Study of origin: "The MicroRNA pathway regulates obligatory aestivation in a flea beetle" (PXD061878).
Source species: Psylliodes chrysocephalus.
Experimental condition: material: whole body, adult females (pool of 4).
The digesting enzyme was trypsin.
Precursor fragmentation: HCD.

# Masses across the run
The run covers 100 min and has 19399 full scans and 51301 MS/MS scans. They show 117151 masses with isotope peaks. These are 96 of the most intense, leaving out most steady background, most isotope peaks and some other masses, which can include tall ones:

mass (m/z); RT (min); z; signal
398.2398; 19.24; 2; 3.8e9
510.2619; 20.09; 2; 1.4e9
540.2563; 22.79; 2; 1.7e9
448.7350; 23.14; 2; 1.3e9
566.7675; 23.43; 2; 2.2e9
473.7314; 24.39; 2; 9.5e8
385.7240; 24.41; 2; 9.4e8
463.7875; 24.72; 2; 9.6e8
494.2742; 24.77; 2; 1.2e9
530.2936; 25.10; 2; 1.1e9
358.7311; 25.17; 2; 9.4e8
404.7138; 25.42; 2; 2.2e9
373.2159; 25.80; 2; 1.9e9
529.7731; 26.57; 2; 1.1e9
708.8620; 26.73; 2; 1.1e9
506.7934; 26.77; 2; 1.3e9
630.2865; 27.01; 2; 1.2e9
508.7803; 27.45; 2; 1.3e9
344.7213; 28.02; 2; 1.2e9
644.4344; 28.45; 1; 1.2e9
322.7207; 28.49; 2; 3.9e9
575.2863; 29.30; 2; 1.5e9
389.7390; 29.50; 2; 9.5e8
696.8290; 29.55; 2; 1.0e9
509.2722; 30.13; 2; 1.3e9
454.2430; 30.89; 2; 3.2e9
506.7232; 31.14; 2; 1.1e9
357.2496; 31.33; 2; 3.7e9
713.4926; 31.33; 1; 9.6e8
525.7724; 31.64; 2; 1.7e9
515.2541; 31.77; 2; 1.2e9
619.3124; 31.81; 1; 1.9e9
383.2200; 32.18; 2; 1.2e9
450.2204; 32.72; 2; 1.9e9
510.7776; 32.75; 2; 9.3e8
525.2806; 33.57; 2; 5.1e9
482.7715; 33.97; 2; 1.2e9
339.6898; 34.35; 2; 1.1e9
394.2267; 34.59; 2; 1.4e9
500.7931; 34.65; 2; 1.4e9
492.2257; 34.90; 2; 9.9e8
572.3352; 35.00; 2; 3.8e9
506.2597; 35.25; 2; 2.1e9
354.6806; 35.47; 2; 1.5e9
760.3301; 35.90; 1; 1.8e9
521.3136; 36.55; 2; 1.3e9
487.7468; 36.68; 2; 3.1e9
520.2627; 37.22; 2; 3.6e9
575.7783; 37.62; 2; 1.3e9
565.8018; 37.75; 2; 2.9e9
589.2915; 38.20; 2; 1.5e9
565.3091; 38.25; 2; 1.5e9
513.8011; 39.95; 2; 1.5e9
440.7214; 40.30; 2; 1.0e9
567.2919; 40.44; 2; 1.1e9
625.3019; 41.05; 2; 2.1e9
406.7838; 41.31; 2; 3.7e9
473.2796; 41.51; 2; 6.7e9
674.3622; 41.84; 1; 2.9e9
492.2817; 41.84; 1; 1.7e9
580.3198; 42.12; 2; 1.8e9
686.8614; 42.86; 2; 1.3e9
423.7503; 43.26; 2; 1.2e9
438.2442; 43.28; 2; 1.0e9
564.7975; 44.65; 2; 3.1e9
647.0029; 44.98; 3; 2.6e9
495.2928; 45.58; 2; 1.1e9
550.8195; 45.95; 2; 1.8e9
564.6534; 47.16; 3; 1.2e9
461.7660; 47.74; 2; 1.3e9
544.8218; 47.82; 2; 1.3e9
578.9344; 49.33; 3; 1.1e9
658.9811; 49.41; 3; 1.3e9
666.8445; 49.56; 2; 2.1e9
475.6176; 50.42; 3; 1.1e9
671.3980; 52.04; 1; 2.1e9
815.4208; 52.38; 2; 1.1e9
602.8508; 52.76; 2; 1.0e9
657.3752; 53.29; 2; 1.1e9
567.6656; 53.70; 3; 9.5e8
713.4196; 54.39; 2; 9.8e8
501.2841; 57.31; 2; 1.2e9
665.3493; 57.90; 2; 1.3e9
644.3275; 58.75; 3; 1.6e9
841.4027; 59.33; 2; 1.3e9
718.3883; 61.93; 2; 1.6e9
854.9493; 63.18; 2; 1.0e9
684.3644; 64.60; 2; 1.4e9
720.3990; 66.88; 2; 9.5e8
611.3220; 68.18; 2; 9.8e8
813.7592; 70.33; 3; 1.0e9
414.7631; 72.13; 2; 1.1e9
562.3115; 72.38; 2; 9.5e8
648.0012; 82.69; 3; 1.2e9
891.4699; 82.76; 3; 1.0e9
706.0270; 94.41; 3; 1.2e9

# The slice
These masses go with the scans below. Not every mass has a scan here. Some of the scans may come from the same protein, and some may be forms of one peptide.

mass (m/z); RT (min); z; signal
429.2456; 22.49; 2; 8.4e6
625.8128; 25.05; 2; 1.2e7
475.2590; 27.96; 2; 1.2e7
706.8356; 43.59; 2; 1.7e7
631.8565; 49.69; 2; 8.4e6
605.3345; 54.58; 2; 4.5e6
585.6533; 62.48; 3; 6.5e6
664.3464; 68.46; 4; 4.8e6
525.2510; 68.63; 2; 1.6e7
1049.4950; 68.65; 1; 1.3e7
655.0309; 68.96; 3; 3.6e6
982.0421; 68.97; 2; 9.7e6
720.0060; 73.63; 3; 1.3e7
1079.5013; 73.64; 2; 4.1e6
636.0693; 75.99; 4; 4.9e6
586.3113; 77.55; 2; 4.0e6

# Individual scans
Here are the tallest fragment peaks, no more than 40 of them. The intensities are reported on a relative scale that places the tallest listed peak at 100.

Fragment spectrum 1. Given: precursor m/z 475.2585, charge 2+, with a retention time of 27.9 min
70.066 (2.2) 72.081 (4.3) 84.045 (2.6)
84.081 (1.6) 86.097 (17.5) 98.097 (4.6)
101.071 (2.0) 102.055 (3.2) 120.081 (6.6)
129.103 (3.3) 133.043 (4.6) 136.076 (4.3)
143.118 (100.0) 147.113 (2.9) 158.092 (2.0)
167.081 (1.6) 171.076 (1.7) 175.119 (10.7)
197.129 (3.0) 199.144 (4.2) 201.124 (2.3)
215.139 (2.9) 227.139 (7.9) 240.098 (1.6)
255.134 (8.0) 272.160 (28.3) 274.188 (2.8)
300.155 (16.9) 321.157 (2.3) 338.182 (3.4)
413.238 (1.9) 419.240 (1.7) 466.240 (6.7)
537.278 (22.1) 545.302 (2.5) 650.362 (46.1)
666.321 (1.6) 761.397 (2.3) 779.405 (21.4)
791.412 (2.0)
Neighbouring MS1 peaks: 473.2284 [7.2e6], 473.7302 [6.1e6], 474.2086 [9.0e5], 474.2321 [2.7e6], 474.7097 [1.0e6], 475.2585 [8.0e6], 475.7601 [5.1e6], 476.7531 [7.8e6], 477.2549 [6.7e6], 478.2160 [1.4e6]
Top candidate: DLALAAGYR, confident
Interpreted peaks: 86.10: Imm-L/I | 136.08: Imm-Y | 158.09: y1-NH3 | 175.12: y1 | 201.12: a2 | 272.16: a3 | 300.16: b3 | 321.16: y2-NH3 | 338.18: y2 | 413.24: b4 | 466.24: y4 | 537.28: y5 | 650.36: y6

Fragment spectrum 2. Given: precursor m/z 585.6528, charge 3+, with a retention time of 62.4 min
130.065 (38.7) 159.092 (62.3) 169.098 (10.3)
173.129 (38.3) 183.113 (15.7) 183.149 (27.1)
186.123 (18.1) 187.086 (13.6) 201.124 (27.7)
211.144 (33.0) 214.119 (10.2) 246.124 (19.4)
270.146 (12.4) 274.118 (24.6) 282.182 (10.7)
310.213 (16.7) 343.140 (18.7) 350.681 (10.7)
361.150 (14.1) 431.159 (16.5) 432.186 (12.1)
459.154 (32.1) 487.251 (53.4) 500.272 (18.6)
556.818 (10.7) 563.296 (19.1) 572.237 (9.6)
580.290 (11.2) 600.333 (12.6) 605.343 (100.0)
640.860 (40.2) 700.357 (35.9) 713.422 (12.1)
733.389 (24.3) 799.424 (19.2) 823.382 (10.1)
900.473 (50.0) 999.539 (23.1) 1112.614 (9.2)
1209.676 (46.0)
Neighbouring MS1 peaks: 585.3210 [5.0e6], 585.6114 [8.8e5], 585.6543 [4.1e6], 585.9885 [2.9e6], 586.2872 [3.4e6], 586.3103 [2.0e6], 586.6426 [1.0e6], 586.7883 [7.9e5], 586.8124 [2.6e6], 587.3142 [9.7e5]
Top candidate: ISSWAPLVTVHSLMGR with an M+1 precursor, confident
Interpreted peaks: 159.09: Imm-W | 169.10: internal AP | 173.13: a2 | 183.11: b2-H2O | 183.15: internal PL-CO | 201.12: b2 | 211.14: internal PL | 246.12: internal SW-CO | 270.15: b3-H2O | 274.12: internal SW | 282.18: internal APL | 310.21: internal PLV | 343.14: internal SSW-H2O | 350.68: y6++ | 361.15: internal SSW | 432.19: internal SSWA | 500.27: y9++ | 556.82: y10++ | 563.30: y5 | 605.34: y11++ | 640.86: y12++ | 700.36: y6 | 799.42: y7 | 900.47: y8 | 999.54: y9 | 1112.61: y10 | 1209.68: y11

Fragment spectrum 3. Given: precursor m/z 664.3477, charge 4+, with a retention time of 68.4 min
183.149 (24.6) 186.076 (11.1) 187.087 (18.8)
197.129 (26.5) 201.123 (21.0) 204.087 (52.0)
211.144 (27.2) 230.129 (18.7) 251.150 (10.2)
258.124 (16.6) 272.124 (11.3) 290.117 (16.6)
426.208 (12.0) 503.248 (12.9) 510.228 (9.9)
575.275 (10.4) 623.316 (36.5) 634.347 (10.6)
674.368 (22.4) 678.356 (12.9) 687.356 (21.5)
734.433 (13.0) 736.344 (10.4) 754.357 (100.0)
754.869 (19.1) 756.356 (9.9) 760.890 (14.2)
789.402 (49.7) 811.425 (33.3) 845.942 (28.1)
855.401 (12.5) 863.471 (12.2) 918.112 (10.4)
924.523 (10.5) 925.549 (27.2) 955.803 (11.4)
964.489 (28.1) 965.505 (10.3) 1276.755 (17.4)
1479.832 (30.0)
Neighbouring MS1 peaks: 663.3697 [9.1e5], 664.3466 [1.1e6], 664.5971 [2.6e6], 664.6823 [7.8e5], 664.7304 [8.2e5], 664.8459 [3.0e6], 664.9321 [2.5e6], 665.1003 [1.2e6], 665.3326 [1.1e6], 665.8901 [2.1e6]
Top candidate: LHSGDLMPLIGFGTYQIHGDELIK, confident
Interpreted peaks: 183.15: internal PL-CO | 211.14: internal PL | 251.15: b2 | 426.21: b8++ | 510.23: b5 | 623.32: b6 | 634.35: y17+++ | 674.37: y6 | 678.36: y12-H2O++ | 687.36: y12++ | 736.34: b7-H2O | 754.36: b7 | 760.89: y13++ | 789.40: y14++ | 811.43: y7 | 845.94: y15++ | 924.52: y8 | 964.49: b9

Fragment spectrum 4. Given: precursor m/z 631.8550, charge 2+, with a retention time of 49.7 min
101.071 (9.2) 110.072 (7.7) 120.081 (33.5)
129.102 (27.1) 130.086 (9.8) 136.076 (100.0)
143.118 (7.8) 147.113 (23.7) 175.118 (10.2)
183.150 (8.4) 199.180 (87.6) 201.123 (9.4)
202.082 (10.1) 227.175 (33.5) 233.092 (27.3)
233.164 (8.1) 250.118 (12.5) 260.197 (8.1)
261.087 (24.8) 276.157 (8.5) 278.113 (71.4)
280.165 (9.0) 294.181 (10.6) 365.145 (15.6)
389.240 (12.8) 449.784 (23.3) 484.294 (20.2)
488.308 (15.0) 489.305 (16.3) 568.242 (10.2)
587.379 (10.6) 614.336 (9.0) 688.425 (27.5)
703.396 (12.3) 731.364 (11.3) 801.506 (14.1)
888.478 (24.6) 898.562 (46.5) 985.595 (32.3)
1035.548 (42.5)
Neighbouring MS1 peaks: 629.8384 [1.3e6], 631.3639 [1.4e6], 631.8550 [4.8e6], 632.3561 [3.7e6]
Top candidate: YNSPLTVVLEK, confident
Interpreted peaks: 129.10: y1-H2O | 130.09: y1-NH3 | 136.08: Imm-Y | 147.11: y1 | 201.12: internal TV | 202.08: internal NS | 250.12: a2 | 261.09: b2-NH3 | 276.16: y2 | 278.11: b2 | 365.15: b3 | 389.24: y3 | 449.78: y8++ | 484.29: y9-H2O++ | 488.31: y4 | 587.38: y5 | 688.43: y6 | 801.51: y7 | 898.56: y8 | 985.60: y9

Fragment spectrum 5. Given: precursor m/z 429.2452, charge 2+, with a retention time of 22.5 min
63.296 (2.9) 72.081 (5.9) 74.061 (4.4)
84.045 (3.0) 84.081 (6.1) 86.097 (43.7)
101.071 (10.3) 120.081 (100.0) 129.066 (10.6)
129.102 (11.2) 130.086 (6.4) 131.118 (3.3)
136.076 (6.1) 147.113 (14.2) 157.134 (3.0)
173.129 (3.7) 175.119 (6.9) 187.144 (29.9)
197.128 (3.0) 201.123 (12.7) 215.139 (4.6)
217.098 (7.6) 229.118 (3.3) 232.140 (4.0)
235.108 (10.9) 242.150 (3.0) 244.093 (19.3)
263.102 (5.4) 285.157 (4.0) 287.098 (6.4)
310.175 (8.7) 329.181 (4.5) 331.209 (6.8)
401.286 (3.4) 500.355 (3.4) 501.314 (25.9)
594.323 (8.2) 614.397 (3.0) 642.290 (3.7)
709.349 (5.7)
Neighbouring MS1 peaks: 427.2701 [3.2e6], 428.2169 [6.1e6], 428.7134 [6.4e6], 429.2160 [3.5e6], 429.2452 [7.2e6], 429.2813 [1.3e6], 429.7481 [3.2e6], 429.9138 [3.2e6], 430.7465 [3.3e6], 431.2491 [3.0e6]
Top candidate: GADIAVVGR, confident
Interpreted peaks: 72.08: Imm-V | 86.10: Imm-L/I | 101.07: a2 | 129.07: b2 | 175.12: y1 | 232.14: y2 | 244.09: b3 | 331.21: y3 | 501.31: y5 | 614.40: y6

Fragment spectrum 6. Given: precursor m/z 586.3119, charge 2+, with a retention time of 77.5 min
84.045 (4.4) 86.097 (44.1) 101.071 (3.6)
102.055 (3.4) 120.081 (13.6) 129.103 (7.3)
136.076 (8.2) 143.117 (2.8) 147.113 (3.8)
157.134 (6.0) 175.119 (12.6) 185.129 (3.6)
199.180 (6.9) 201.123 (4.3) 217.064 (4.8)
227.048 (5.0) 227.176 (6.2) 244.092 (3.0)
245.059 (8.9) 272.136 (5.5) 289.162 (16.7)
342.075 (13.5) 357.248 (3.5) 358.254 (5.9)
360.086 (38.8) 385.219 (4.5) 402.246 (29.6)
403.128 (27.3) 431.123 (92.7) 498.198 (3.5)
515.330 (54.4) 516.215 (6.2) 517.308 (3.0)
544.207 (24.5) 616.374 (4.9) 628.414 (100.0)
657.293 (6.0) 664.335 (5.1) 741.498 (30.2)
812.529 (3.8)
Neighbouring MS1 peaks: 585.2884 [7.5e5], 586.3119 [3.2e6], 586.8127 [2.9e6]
Top candidate: C[+39.9949]TDAIILLNR, leaning
Interpreted peaks: 86.10: Imm-L/I | 157.13: internal AI-CO | 175.12: y1 | 185.13: internal AI | 199.18: internal II-CO | 217.06: a2 | 227.05: b2-H2O | 227.18: internal II | 245.06: b2 | 272.14: y2-NH3 | 289.16: y2 | 342.08: b3-H2O | 360.09: b3 | 385.22: y3-NH3 | 402.25: y3 | 403.13: a4 | 431.12: b4 | 515.33: y4 | 516.22: a5 | 544.21: b5 | 628.41: y5 | 657.29: b6 | 741.50: y6 | 812.53: y7

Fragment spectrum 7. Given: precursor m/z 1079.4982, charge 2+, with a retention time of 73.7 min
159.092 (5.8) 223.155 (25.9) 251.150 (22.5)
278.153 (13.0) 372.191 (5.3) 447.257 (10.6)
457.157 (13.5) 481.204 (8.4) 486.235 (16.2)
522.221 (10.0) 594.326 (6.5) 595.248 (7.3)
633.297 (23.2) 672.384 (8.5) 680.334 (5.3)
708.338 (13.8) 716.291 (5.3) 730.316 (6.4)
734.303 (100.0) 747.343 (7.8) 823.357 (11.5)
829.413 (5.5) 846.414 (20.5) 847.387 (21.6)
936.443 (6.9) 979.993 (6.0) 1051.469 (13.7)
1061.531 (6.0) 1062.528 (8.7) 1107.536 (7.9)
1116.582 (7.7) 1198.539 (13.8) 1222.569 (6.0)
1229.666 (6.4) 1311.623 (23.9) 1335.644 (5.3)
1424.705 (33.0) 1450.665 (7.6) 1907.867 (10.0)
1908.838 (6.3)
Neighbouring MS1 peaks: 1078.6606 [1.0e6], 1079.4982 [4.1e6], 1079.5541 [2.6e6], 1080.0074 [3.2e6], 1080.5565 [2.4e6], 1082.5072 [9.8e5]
Top candidate: HIDDNIDLDFIIPDEDMK, fairly confident
Interpreted peaks: 223.16: a2 | 251.15: b2 | 278.15: y2 | 457.16: internal PDED | 481.20: b4 | 522.22: y4 | 595.25: b5 | 680.33: a6 | 708.34: b6 | 716.29: y6-H2O | 734.30: y6 | 823.36: b7 | 847.39: y7 | 936.44: b8 | 1051.47: b9 | 1107.54: y9 | 1198.54: b10 | 1222.57: y10 | 1311.62: b11 | 1335.64: y11 | 1424.71: b12 | 1450.67: y12 | 1907.87: y16

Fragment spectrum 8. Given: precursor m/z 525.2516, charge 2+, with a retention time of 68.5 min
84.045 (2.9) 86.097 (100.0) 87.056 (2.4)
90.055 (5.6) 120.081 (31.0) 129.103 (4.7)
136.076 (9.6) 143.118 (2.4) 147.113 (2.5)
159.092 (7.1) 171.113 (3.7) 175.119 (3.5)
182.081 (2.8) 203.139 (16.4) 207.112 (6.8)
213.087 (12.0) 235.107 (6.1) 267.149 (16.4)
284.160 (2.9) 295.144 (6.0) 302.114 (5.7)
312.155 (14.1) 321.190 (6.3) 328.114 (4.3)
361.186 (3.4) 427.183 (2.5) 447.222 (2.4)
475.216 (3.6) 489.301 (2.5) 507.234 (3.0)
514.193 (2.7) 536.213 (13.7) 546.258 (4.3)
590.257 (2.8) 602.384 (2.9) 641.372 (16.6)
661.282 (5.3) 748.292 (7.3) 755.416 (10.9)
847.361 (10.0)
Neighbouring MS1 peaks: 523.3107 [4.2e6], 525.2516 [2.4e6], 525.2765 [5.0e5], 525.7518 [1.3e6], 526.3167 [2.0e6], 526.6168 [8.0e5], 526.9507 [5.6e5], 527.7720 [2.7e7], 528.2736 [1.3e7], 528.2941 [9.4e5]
Top candidate: YAWDPDVIA, confident
Interpreted peaks: 86.10: Imm-L/I | 90.06: y1 | 136.08: Imm-Y | 159.09: Imm-W | 203.14: y2 | 207.11: a2 | 213.09: internal DP | 235.11: b2 | 302.11: internal WD | 312.16: internal PDV | 328.11: internal DPD | 427.18: internal DPDV | 514.19: internal WDPD | 536.21: b4 | 748.29: b6 | 847.36: b7

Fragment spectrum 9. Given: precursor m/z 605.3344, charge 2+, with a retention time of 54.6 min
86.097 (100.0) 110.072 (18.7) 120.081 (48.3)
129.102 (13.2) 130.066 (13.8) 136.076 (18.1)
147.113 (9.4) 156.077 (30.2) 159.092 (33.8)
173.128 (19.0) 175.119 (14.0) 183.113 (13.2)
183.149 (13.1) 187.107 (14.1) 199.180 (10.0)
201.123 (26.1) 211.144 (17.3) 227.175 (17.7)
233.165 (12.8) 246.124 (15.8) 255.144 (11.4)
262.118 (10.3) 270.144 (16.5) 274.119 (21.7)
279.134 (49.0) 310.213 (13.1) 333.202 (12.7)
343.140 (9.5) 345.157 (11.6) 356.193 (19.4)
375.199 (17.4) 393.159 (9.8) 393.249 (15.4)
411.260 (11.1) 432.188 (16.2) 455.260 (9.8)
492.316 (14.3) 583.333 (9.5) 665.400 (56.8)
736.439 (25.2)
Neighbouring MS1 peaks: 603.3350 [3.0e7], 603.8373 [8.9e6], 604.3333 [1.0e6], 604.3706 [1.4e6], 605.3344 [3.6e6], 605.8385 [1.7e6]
Top candidate: ISSWAPLVTVH, confident
Interpreted peaks: 86.10: Imm-L/I | 110.07: Imm-H | 156.08: y1 | 159.09: Imm-W | 173.13: a2 | 183.11: b2-H2O | 183.15: internal PL-CO | 201.12: b2 | 211.14: internal PL | 246.12: internal SW-CO | 255.14: y2 | 270.14: b3-H2O | 274.12: internal SW | 310.21: internal PLV | 333.20: y6++ | 345.16: internal SWA | 356.19: y3 | 411.26: internal PLVT | 432.19: internal SSWA | 455.26: y4 | 665.40: y6 | 736.44: y7

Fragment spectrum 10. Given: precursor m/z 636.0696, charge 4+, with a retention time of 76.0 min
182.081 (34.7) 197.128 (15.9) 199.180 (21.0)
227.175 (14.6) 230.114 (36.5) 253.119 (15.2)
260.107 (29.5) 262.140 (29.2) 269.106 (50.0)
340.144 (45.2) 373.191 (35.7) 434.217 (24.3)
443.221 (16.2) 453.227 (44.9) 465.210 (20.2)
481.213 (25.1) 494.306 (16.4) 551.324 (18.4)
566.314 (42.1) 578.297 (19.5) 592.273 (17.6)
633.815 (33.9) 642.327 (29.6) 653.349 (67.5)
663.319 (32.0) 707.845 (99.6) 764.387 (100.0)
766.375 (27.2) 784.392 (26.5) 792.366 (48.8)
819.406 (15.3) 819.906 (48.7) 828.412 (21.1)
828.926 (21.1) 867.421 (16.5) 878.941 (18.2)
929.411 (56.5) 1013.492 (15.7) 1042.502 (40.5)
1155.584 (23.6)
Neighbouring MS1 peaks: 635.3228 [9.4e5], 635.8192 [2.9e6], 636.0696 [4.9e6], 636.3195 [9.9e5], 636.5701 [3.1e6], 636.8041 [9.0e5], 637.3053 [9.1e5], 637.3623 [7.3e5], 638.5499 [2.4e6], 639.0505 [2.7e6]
Top candidate: MHALLSMTQLMQILHEAGC[+57.0215]IDK with an M+1 precursor, confident
Interpreted peaks: 199.18: internal LL-CO | 227.18: internal LL | 230.11: internal TQ | 260.11: internal MQ | 262.14: y2 | 269.11: b2 | 340.14: b3 | 373.19: internal QLM | 434.22: b8-H2O++ | 443.22: b8++ | 453.23: b4 | 465.21: y8++ | 566.31: b5 | 578.30: y10++ | 592.27: y5 | 633.82: y11-NH3++ | 642.33: y11++ | 653.35: b6 | 663.32: y6 | 707.85: y12++ | 764.39: y13++ | 766.38: b7-H2O | 784.39: b7 | 792.37: y7 | 819.41: y14-H2O++ | 819.91: y14-NH3++ | 828.41: y14++ | 867.42: b8-H2O | 878.94: y15++ | 929.41: y8 | 1013.49: b9 | 1042.50: y9 | 1155.58: y10

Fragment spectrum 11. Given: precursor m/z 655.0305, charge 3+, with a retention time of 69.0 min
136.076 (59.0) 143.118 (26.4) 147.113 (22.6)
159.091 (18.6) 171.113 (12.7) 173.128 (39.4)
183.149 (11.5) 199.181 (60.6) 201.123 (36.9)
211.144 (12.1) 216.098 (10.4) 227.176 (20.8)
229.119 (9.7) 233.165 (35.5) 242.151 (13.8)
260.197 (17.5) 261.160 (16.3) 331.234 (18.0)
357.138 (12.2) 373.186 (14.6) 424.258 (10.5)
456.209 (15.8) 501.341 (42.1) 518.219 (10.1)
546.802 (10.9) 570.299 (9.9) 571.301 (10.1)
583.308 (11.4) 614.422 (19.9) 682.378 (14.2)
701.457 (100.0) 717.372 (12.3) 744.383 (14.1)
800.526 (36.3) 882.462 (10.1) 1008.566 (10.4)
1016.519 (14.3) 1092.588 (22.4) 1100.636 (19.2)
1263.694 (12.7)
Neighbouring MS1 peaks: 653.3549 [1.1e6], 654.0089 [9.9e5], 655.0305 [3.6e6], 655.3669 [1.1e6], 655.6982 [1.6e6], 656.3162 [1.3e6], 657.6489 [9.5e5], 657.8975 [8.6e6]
Top candidate: LIDSATVYGNEVSIGLALK, confident
Interpreted peaks: 136.08: Imm-Y | 143.12: internal IG-CO | 147.11: y1 | 171.11: internal IG | 173.13: internal TV-CO | 199.18: a2 | 201.12: internal TV | 227.18: b2 | 229.12: internal ID | 242.15: internal GLA | 260.20: y2 | 331.23: y3 | 501.34: y5 | 583.31: b6-H2O | 614.42: y6 | 682.38: b7-H2O | 701.46: y7 | 800.53: y8 | 1100.64: y11 | 1263.69: y12

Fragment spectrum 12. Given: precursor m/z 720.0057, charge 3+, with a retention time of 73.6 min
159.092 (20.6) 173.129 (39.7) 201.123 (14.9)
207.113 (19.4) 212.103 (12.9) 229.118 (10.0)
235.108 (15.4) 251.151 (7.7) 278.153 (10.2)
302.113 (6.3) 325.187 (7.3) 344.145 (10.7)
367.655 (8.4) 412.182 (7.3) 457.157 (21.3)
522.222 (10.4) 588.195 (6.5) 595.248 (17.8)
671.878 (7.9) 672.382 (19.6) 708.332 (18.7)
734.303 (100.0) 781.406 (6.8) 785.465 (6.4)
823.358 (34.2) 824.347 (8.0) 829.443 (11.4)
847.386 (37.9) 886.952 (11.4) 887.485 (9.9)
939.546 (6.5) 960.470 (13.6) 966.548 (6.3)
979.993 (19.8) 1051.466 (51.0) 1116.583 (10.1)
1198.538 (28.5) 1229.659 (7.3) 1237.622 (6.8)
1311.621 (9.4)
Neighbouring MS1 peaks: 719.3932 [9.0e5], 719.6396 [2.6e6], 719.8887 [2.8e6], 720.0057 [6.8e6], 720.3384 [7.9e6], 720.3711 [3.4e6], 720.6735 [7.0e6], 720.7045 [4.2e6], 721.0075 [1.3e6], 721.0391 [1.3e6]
Same neutral mass as scan 7, at another charge and at about the same time. Shared peaks include that scan's b7, b9, b10, b11, y2, y4, y6 and y7.
Top candidate: HIDDNIDLDFIIPDEDMK, confident
Interpreted peaks: 201.12: internal ID-CO | 229.12: internal ID | 251.15: b2 | 278.15: y2 | 344.15: internal IDD | 367.66: y6++ | 412.18: b7++ | 457.16: internal PDED | 522.22: y4 | 588.20: internal PDEDM | 595.25: b5 | 708.33: b6 | 734.30: y6 | 823.36: b7 | 847.39: y7 | 960.47: y8 | 1051.47: b9 | 1198.54: b10 | 1311.62: b11

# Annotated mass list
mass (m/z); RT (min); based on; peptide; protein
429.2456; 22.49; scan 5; GADIAVVGR; Uridine 5'-monophosphate synthase (A0A9P0GGE8)
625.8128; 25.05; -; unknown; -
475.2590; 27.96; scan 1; DLALAAGYR; NADP-dependent oxidoreductase domain-containing protein (A0A9P0GG91)
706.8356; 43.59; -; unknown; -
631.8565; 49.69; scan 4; YNSPLTVVLEK; Uridine 5'-monophosphate synthase (A0A9P0GGE8)
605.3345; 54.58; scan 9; ISSWAPLVTVH; Uridine 5'-monophosphate synthase (A0A9P0GGE8)
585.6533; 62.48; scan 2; ISSWAPLVTVHSLMGR with an M+1 precursor; Uridine 5'-monophosphate synthase (A0A9P0GGE8)
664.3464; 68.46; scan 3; LHSGDLMPLIGFGTYQIHGDELIK; NADP-dependent oxidoreductase domain-containing protein (A0A9P0GG91)
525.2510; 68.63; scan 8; YAWDPDVIA; NADP-dependent oxidoreductase domain-containing protein (A0A9P0GG91)
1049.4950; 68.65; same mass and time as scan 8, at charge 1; YAWDPDVIA; NADP-dependent oxidoreductase domain-containing protein (A0A9P0GG91)
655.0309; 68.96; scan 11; LIDSATVYGNEVSIGLALK; NADP-dependent oxidoreductase domain-containing protein (A0A9P0GG91)
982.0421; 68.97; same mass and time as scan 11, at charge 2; LIDSATVYGNEVSIGLALK; NADP-dependent oxidoreductase domain-containing protein (A0A9P0GG91)
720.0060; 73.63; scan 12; HIDDNIDLDFIIPDEDMK; NADP-dependent oxidoreductase domain-containing protein (A0A9P0GG91)
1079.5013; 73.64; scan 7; HIDDNIDLDFIIPDEDMK; NADP-dependent oxidoreductase domain-containing protein (A0A9P0GG91)
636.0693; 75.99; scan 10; MHALLSMTQLMQILHEAGC[+57.0215]IDK with an M+1 precursor; Uridine 5'-monophosphate synthase (A0A9P0GGE8)
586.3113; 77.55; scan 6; C[+39.9949]TDAIILLNR (uncertain); Uridine 5'-monophosphate synthase (A0A9P0GGE8), if the peptide is right

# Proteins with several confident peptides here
- Scans 1, 3, 7, 8, 11 and 12: 5 peptides of NADP-dependent oxidoreductase domain-containing protein (PSYICH_LOCUS9246, A0A9P0GG91). These scans cover residues 40-63, 67-94, 200-217 and 227-235 of its 235 residues.
- Scans 2, 4, 5, 9 and 10: 5 peptides of Uridine 5'-monophosphate synthase (PSYICH_LOCUS11791, A0A9P0GGE8). These scans cover residues 166-187, 325-340 and 425-444 of its 475 residues. Scan 6 may belong here too.